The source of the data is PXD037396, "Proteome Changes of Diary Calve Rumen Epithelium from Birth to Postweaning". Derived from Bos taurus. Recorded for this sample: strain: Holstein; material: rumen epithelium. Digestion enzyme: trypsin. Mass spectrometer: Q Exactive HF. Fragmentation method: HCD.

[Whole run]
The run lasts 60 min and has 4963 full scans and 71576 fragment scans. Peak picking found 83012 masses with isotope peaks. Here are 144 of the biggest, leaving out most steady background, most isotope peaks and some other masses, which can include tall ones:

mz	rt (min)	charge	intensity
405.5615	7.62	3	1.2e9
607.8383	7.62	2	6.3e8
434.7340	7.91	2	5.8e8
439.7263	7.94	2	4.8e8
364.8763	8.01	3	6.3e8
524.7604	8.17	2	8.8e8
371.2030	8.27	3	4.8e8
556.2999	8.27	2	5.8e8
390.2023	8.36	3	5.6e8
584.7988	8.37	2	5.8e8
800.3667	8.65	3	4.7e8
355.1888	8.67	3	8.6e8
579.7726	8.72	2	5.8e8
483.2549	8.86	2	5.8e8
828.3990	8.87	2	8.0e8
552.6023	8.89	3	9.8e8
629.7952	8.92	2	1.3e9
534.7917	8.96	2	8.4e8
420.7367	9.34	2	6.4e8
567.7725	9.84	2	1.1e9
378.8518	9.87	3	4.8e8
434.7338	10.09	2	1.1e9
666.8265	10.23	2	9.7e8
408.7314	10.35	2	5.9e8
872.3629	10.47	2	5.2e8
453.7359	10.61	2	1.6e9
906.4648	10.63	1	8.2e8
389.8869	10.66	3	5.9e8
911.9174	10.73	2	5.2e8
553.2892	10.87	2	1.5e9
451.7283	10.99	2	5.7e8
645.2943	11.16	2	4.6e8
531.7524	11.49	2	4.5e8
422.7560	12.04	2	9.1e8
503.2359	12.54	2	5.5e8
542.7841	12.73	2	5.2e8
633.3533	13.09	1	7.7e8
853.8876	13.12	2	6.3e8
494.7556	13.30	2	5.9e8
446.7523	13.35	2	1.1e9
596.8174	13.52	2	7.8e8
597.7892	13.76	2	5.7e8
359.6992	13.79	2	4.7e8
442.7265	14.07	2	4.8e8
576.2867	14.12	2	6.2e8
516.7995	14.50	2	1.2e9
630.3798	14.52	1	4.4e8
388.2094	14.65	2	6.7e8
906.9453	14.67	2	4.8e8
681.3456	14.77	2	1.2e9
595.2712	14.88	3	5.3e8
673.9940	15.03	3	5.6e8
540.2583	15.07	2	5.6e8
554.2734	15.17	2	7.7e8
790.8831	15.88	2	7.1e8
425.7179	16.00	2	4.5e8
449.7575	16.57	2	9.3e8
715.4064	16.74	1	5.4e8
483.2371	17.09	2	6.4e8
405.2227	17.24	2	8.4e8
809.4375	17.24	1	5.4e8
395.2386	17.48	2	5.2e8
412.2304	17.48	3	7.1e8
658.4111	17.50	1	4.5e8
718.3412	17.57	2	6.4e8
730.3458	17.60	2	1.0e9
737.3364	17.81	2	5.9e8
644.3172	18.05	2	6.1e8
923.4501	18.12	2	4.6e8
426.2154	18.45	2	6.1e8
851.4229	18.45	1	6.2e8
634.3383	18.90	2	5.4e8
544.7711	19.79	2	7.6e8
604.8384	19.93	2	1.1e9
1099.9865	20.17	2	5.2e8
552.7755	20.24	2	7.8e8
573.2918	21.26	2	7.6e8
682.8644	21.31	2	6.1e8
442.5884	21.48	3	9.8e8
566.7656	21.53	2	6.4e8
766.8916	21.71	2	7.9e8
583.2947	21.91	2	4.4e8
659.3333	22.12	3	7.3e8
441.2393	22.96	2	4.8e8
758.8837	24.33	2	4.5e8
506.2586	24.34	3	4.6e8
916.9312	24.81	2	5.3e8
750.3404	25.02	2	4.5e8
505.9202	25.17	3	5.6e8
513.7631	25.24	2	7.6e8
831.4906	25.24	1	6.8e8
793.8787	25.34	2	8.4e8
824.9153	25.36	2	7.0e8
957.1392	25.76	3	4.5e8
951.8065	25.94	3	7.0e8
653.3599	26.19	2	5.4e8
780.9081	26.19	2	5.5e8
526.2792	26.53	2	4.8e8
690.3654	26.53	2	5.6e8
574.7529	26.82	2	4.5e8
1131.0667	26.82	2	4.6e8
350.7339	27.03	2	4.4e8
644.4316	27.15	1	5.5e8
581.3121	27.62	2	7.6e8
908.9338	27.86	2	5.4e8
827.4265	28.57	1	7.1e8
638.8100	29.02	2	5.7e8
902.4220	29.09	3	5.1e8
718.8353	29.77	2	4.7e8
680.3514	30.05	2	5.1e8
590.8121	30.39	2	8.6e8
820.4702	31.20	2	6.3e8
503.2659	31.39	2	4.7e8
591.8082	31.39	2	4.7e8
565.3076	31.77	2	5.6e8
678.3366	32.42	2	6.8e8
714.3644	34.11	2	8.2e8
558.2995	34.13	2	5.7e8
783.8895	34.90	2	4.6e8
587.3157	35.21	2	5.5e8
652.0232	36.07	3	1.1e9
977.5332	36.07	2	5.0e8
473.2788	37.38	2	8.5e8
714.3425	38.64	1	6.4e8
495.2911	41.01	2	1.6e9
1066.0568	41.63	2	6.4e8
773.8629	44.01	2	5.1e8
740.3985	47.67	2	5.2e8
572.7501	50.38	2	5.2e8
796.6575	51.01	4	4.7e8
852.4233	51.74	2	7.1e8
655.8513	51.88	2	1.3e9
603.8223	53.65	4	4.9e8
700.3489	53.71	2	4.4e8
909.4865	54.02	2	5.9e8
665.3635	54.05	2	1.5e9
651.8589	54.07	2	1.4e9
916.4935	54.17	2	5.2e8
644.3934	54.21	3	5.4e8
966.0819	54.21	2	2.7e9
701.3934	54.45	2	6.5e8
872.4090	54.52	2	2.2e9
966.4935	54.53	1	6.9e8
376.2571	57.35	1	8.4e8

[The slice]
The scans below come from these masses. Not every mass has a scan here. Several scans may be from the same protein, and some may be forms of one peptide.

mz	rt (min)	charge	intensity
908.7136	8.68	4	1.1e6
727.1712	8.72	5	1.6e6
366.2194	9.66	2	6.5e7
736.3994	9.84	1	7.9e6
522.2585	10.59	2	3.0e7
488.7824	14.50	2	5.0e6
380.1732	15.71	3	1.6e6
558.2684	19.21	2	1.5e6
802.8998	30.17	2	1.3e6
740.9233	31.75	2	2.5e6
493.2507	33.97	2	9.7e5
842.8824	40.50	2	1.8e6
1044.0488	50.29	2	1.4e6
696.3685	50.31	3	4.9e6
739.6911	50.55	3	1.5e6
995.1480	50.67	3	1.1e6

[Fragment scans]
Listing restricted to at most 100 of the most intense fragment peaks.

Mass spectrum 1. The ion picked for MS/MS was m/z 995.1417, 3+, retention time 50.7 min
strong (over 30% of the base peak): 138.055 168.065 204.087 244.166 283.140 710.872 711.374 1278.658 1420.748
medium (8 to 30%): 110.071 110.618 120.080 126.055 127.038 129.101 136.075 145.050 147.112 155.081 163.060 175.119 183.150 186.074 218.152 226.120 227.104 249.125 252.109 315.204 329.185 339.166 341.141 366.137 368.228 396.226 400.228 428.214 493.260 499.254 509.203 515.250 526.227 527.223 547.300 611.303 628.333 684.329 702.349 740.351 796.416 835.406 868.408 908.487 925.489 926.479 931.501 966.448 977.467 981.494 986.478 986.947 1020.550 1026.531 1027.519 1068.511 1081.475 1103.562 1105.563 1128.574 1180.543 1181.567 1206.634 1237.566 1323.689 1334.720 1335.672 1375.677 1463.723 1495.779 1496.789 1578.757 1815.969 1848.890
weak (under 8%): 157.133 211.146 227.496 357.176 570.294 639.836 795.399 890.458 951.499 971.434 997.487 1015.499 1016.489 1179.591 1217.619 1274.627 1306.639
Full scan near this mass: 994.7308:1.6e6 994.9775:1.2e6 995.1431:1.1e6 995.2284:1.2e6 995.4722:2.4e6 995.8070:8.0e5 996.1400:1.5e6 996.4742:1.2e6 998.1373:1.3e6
Peak assignments: {"y(1)+": 147.112, "y(2)+": 218.152, "y(5)+": 611.303, "y(6)+": 740.351, "y(7)+": 868.408, "y(8)+": 981.494, "y(11)+": 1278.658, "y(11)++": 639.836, "b(7)+": 835.406, "b(8)+": 966.448, "b(9)+": 1081.475, "b(10)+": 1180.543, "b(11)+": 1237.566, "y(1)-H2O+": 129.101, "y(3)-H2O+": 329.185, "F immonium": 120.080, "Y immonium": 136.075}
Putative peptide: KLEEMGFMDVGPENQPLSLQETYEAK (prob. 0.99)
Source protein: Septin-10 (SEPTIN10, Q2KJB1)

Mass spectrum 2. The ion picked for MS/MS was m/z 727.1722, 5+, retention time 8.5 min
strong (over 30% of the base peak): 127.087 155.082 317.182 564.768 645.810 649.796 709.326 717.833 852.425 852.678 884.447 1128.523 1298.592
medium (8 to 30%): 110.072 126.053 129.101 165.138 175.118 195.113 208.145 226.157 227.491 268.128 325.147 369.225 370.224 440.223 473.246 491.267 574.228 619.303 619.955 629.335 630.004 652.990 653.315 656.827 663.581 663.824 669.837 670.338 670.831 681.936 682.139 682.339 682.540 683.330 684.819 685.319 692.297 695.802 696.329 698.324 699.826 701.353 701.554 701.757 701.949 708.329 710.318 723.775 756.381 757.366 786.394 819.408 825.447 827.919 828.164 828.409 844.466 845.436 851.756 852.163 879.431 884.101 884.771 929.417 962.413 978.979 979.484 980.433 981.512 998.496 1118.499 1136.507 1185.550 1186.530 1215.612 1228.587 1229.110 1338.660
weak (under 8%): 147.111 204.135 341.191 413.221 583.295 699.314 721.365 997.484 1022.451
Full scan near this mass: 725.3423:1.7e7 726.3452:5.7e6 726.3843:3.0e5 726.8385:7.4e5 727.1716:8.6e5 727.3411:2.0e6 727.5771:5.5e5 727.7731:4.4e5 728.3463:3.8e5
Peak assignments: {"y(1)+": 147.111, "y(2)+": 204.135, "y(3)+": 341.191, "y(8)+": 879.431, "y(8)++": 440.223, "y(12)+": 1338.660, "y(12)++": 669.837, "y(17)++": 978.979, "y(17)+++": 652.990, "y(22)++": 1228.587, "y(22)+++": 819.408, "y(23)+++": 851.756, "y(24)+++": 884.101, "y(31)^5": 681.936, "y(32)^5": 701.353, "b(2)+": 226.157, "b(8)+": 844.466, "b(9)+": 981.512, "b(9)++": 491.267, "y(1)-H2O+": 129.101, "b(2)-H2O+": 208.145, "H immonium": 110.072, "y(12)++ iso1": 670.338, "y(31)^5 iso1": 682.139, "y(31)^5 iso2": 682.339, "y(31)^5 iso3": 682.540, "y(32)^5 iso1": 701.554, "y(32)^5 iso2": 701.757, "y(17)++ iso1": 979.484}
Putative peptide: KPPPAPQQHPPPPAPHPQQQHPPQHPQNQAHGK isolated at M+1 (prob. 0.85); alternatively other (prob. 0.15)
Source protein: Cytoskeleton associated protein 4 (CKAP4, F1ME65)

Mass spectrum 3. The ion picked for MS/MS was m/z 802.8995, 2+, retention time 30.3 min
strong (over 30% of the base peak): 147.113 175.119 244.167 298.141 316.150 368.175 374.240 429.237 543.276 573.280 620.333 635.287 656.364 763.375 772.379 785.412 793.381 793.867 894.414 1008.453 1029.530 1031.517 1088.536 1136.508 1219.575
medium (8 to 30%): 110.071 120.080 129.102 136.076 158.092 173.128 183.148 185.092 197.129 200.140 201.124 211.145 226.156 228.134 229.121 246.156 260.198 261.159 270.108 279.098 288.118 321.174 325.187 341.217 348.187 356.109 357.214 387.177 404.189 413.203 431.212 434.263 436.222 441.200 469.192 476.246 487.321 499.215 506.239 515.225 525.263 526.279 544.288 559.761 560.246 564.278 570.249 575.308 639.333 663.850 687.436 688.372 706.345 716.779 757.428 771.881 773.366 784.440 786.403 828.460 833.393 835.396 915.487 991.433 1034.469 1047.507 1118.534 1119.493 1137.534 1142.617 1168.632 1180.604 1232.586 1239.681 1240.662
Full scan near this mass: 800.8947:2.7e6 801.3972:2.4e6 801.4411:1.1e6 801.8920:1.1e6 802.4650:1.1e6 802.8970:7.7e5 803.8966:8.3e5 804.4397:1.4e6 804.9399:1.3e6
Peak assignments: {"y(1)+": 147.113, "y(3)+": 321.174, "y(4)+": 434.263, "y(7)+": 757.428, "y(8)+": 828.460, "y(9)+": 915.487, "y(10)+": 1029.530, "y(11)+": 1142.617, "y(12)+": 1239.681, "y(12)++": 620.333, "y(13)++": 663.850, "b(2)+": 279.098, "y(1)-H2O+": 129.102, "H immonium": 110.071, "Y immonium": 136.076}
Putative peptide: YDSPINSASHVLSSK (prob. 0.90)
Source protein: Actin binding LIM protein 1 (ABLIM1, A0A3Q1MQ81)

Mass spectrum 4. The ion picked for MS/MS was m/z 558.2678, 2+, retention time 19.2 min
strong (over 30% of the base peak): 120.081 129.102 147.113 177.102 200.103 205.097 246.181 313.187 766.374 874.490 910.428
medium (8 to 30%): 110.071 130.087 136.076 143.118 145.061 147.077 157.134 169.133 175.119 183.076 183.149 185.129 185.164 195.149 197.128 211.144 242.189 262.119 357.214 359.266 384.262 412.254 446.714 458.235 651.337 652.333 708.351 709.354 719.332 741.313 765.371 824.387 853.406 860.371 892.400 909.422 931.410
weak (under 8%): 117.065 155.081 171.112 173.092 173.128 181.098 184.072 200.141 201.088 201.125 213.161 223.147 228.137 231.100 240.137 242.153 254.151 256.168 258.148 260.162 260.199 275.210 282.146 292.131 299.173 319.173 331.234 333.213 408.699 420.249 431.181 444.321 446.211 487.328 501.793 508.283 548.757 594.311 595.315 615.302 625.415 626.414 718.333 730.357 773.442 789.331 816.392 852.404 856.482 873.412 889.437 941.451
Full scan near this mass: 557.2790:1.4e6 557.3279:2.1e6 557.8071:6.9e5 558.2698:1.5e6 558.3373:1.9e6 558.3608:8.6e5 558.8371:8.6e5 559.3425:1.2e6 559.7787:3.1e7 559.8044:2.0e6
Peak assignments: {"y(1)+": 147.113, "y(7)+": 789.331, "y(8)+": 860.371, "y(9)+": 931.410, "b(2)+": 185.129, "b(3)+": 256.168, "b(8)+": 741.313, "y(1)-H2O+": 129.102, "y(1)-NH3+": 130.087, "y(2)-H2O+": 258.148, "y(3)-H2O+": 357.214, "a(2)+": 157.134, "Y immonium": 136.076}
Putative peptide: ALAAGGYDVEK with a sodium ion in place of a proton (+21.982 Da) (unlocalised) (prob. 0.40); alternatively other (prob. 0.60)
Source protein: H1.5 linker histone, cluster member (H1-5, A0AAA9S219), if the peptide is right

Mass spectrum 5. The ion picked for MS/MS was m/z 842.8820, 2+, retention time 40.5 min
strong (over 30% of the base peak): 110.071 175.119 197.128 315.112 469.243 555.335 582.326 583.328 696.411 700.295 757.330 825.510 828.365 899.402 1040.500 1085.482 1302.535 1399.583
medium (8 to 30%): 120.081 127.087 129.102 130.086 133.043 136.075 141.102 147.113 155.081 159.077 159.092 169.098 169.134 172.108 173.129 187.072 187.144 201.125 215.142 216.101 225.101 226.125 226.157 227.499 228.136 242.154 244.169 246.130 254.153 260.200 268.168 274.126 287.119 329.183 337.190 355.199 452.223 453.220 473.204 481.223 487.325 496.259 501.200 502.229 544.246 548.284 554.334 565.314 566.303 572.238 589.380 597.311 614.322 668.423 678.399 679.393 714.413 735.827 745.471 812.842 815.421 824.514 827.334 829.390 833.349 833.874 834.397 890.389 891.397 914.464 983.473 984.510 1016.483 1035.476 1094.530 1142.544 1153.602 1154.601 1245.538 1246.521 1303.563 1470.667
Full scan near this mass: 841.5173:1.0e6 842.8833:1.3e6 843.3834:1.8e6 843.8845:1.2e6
Peak assignments: {"y(1)+": 175.119, "y(4)+": 496.259, "y(5)+": 597.311, "y(6)+": 757.330, "y(7)+": 828.365, "y(8)+": 899.402, "y(9)+": 1085.482, "y(10)+": 1245.538, "y(11)+": 1302.535, "y(12)+": 1399.583, "y(12)++": 700.295, "y(13)++": 735.827, "b(2)+": 215.142, "b(2)-H2O+": 197.128, "b(3)-H2O+": 268.168, "a(2)+": 187.144, "prec-H2O++": 833.874, "internal PGC[Carbamidomethyl]": 315.112, "F immonium": 120.081, "C(cam) immonium": 133.043, "W immonium": 159.092}
Putative peptide: LTAPGC[Carbamidomethyl]WAAC[Carbamidomethyl]TSFSR (prob. 0.99)
Source protein: Proteolipid protein 2 (PLP2, Q6Y1E2)

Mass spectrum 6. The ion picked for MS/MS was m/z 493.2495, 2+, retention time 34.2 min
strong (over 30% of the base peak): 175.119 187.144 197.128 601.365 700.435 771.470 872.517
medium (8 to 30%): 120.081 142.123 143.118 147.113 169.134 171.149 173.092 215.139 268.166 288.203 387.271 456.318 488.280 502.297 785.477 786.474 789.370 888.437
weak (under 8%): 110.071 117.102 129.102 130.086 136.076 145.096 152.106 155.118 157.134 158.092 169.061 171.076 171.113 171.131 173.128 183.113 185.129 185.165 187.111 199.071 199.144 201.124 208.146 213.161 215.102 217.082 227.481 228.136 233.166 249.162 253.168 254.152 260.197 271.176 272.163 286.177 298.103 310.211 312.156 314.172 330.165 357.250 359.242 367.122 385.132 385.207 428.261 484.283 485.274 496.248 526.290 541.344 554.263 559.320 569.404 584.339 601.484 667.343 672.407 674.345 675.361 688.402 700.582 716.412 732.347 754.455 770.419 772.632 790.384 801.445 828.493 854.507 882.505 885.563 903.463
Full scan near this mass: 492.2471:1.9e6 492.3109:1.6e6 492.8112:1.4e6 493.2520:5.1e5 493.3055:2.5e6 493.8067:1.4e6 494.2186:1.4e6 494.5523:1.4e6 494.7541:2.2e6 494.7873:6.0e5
Peak assignments: {"y(1)+": 175.119, "y(2)+": 288.203, "y(3)+": 359.242, "y(4)+": 488.280, "y(5)+": 601.365, "y(6)+": 688.402, "b(2)+": 169.061, "b(3)+": 298.103, "b(4)+": 385.132, "y(1)-NH3+": 158.092, "y(2)-NH3+": 271.176, "y(5)-NH3+": 584.339, "b(4)-H2O+": 367.122}
Putative peptide: [Gln->pyro-Glu]-QGESLEALR (prob. 0.99)
Source protein: Cytoskeleton associated protein 4 (CKAP4, F1ME65)

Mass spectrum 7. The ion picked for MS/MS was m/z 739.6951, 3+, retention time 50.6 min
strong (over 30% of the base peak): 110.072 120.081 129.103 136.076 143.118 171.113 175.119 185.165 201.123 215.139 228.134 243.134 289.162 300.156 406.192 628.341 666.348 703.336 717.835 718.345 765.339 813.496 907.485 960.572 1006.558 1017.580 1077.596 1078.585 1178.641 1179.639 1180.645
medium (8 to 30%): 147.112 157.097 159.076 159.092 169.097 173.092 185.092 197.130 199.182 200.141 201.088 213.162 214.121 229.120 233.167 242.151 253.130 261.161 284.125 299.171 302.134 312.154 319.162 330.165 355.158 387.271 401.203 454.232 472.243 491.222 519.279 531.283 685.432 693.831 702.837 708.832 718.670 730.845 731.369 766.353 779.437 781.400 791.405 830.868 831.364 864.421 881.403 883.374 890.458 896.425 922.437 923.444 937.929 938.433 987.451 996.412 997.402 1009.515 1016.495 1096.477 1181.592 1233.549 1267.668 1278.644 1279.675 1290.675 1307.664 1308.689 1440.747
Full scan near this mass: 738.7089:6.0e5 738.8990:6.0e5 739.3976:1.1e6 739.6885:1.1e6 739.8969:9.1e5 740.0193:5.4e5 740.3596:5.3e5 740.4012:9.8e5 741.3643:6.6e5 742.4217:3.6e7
Peak assignments: {"y(1)+": 147.112, "y(7)+": 765.339, "y(8)+": 864.421, "y(11)+": 1181.592, "y(12)+": 1278.644, "b(2)+": 228.134, "b(3)+": 299.171, "y(1)-H2O+": 129.103, "y(4)-H2O+": 472.243, "y(10)-H2O+": 1016.495, "b(14)-NH3++": 718.345, "a(2)+": 200.141, "H immonium": 110.072, "F immonium": 120.081}
Putative peptide: INASMN[Deamidated]GHLPFAVVGSMDEVK (prob. 0.50); alternatively IN[Deamidated]ASMNGHLPFAVVGSMDEVK (prob. 0.15); alternatively other (prob. 0.35)
The doubt is over which residue is modified.
Source protein: Septin-10 (SEPTIN10, Q2KJB1), if the peptide is right

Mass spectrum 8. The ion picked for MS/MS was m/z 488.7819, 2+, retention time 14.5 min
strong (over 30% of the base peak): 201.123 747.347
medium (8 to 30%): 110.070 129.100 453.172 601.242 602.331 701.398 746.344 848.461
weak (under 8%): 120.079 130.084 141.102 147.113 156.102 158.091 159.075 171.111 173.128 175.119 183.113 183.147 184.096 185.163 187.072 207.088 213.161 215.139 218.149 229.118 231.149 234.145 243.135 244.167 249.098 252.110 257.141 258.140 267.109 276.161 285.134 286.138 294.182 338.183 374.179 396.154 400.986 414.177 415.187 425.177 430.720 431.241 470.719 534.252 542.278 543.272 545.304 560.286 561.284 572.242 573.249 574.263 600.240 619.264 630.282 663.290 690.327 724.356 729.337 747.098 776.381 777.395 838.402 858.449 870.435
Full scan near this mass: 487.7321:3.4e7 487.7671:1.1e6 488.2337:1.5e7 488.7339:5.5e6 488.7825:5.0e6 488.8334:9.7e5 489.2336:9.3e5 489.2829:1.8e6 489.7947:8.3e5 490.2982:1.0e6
Peak assignments: {"y(1)+": 175.119, "y(4)+": 545.304, "y(5)+": 602.331, "y(6)+": 701.398, "y(7)+": 848.461, "y(1)-NH3+": 158.091, "F immonium": 120.079}
Putative peptide: KFVGLQER (prob. 0.90)
Source protein: Epoxide hydrolase 1 (EPHX1, A0A3Q1M9R4)
Probably co-isolated: DLGEEHFK, 2+, precursor 487.73. Ions: y(1)+ 147.113, b(2)+ 229.118, b(3)+ 286.138, y(2)+ 294.182, y(3)+ 431.241, y(4)+ 560.286, y(6)+ 746.344

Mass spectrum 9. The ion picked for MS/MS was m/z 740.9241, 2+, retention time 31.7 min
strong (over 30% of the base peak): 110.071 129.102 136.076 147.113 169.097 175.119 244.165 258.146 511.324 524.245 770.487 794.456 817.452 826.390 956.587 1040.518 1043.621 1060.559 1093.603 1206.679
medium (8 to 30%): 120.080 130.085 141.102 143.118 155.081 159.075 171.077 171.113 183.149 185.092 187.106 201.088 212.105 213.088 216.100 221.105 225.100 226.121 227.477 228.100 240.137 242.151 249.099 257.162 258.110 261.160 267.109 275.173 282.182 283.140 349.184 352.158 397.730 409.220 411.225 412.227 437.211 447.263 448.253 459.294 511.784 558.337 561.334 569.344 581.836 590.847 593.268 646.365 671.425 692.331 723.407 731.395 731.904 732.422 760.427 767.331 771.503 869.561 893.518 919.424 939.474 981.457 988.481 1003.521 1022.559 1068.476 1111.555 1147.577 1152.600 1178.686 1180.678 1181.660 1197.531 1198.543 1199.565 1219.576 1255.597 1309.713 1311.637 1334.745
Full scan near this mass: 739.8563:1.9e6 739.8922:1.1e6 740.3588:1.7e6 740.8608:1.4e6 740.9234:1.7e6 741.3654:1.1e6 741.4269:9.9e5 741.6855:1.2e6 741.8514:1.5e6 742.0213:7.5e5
Peak assignments: {"y(1)+": 147.113, "y(2)+": 275.173, "y(4)+": 459.294, "b(5)+": 569.344, "b(7)+": 723.407, "b(8)+": 794.456, "b(8)++": 397.730, "b(9)+": 893.518, "b(9)++": 447.263, "b(10)+": 1022.559, "b(10)++": 511.784, "b(11)+": 1093.603, "b(12)+": 1206.679, "b(13)+": 1334.745, "y(1)-H2O+": 129.102, "y(1)-NH3+": 130.085, "y(2)-H2O+": 257.162, "y(2)-NH3+": 258.146, "y(9)-NH3++": 448.253, "a(12)+": 1178.686, "prec-NH3++": 732.422}
Putative peptide: RVAELPGAVEALQK (prob. 0.99)
Source protein: Cytoskeleton associated protein 4 (CKAP4, F1ME65)

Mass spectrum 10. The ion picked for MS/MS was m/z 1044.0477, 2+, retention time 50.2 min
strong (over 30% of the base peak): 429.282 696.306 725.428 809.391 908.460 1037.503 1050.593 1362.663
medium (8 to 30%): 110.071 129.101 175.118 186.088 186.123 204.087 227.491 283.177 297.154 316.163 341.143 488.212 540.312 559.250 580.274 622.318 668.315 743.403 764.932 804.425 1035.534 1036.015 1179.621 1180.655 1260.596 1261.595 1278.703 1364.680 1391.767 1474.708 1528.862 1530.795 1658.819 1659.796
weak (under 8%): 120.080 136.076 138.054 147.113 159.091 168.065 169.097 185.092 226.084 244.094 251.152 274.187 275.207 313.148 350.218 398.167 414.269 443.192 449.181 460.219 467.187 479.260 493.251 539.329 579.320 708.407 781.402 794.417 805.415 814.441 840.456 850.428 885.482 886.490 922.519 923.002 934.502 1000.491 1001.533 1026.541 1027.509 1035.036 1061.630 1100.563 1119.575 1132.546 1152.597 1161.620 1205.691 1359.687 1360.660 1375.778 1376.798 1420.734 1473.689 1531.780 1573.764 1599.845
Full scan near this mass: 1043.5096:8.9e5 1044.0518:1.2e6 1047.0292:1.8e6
Peak assignments: {"y(1)+": 147.113, "y(2)+": 275.207, "y(4)+": 429.282, "y(7)+": 725.428, "y(8)+": 840.456, "y(10)+": 1050.593, "y(12)+": 1278.703, "y(14)++": 764.932, "b(2)+": 244.094, "b(3)+": 341.143, "b(4)+": 488.212, "b(5)+": 559.250, "b(6)+": 696.306, "b(7)+": 809.391, "b(8)+": 908.460, "b(9)+": 1037.503, "b(12)+": 1362.663, "b(15)+": 1658.819, "y(1)-H2O+": 129.101, "y(5)-NH3+": 540.312, "y(7)-NH3+": 708.407, "y(11)-H2O+": 1161.620, "b(2)-H2O+": 226.084, "a(3)+": 313.148, "a(4)+": 460.219, "a(6)+": 668.315, "a(7)+": 781.402, "prec-H2O++": 1035.036, "prec-NH3++": 1035.534, "internal PA": 169.097, "internal GK": 186.123, "internal HL": 251.152, "internal PGK": 283.177, "internal PAQ": 297.154, "internal PFA": 316.163, "internal HLV": 350.218, "internal HLVE": 479.260, "internal PAQPGK": 579.320, "internal PLDPAQ": 622.318, "H immonium": 110.071, "F immonium": 120.080}
Putative peptide: [Acetyl]-SNPFAHLVEPLDPAQPGKK (prob. 0.99)
Source protein: Cytoplasmic aconitate hydratase (ACO1, Q0VCU1)
Probably co-isolated: GQVGGDVNVEMDAAPGVDLSR, 2+, precursor 1043.50. Ions: y(1)+ 175.118, b(2)+ 186.088, y(7)+ 743.403, y(8)+ 814.441, y(9)+ 885.482, y(14)+ 1473.689

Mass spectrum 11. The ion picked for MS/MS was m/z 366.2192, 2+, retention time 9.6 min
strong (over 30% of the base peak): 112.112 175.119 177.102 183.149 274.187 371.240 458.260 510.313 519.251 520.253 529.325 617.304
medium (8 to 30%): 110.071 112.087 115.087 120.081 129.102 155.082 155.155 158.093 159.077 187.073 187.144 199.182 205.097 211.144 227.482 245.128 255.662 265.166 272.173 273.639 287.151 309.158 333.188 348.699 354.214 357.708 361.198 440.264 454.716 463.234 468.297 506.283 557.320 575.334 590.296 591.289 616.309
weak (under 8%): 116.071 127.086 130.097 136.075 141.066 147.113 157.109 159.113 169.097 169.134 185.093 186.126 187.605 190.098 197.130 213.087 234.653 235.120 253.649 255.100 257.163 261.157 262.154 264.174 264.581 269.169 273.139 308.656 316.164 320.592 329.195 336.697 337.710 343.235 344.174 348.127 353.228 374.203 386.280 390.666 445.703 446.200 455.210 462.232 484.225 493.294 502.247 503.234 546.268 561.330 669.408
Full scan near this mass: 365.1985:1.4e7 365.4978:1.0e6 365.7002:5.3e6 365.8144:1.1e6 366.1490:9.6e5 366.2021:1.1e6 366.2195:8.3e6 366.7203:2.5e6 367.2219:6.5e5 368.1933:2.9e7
Peak assignments: -
Putative peptide: not identified

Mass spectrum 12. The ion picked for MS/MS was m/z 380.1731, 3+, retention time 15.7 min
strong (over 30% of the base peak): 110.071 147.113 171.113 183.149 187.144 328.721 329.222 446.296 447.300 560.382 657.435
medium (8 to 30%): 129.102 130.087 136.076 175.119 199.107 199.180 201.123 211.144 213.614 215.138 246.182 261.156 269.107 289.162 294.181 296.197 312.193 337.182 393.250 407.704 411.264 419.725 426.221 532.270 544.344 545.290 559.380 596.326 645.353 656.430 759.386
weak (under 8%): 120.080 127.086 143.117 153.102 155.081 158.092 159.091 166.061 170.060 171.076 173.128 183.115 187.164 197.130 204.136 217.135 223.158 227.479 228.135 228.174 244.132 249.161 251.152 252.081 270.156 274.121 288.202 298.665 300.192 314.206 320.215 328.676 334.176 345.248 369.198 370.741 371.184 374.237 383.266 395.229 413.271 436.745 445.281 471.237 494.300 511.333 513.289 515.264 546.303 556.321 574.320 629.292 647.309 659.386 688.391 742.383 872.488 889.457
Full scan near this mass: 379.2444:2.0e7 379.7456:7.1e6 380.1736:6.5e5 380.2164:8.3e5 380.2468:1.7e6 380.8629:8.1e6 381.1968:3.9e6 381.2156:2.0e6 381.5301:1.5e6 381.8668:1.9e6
Peak assignments: -
Putative peptide: unknown

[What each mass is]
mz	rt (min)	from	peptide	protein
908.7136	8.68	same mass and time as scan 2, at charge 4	KPPPAPQQHPPPPAPHPQQQHPPQHPQNQAHGK isolated at M+1	CKAP4
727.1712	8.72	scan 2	KPPPAPQQHPPPPAPHPQQQHPPQHPQNQAHGK isolated at M+1	CKAP4
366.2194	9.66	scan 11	unknown	-
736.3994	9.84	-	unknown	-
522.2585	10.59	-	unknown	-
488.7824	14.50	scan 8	KFVGLQER	EPHX1
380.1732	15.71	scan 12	unknown	-
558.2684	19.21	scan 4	ALAAGGYDVEK, carrying a sodium ion in place of a proton (+21.982 Da) at an undetermined site (only a guess)	H1-5, if the peptide is right
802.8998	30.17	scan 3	YDSPINSASHVLSSK	ABLIM1
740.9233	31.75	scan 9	RVAELPGAVEALQK	CKAP4
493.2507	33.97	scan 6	[Gln->pyro-Glu]-QGESLEALR	CKAP4
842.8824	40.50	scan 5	LTAPGC[Carbamidomethyl]WAAC[Carbamidomethyl]TSFSR	PLP2
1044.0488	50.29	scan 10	[Acetyl]-SNPFAHLVEPLDPAQPGKK	ACO1
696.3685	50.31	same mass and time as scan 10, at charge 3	[Acetyl]-SNPFAHLVEPLDPAQPGKK	ACO1
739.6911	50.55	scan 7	INASMN[Deamidated]GHLPFAVVGSMDEVK (only a guess)	SEPTIN10, if the peptide is right
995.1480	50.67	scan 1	KLEEMGFMDVGPENQPLSLQETYEAK	SEPTIN10

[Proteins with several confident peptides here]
- Scans 2, 6 and 9: 3 peptides of Cytoskeleton associated protein 4 (CKAP4, F1ME65). These scans cover residues 35-67, 420-428 and 482-495 of its 589 residues.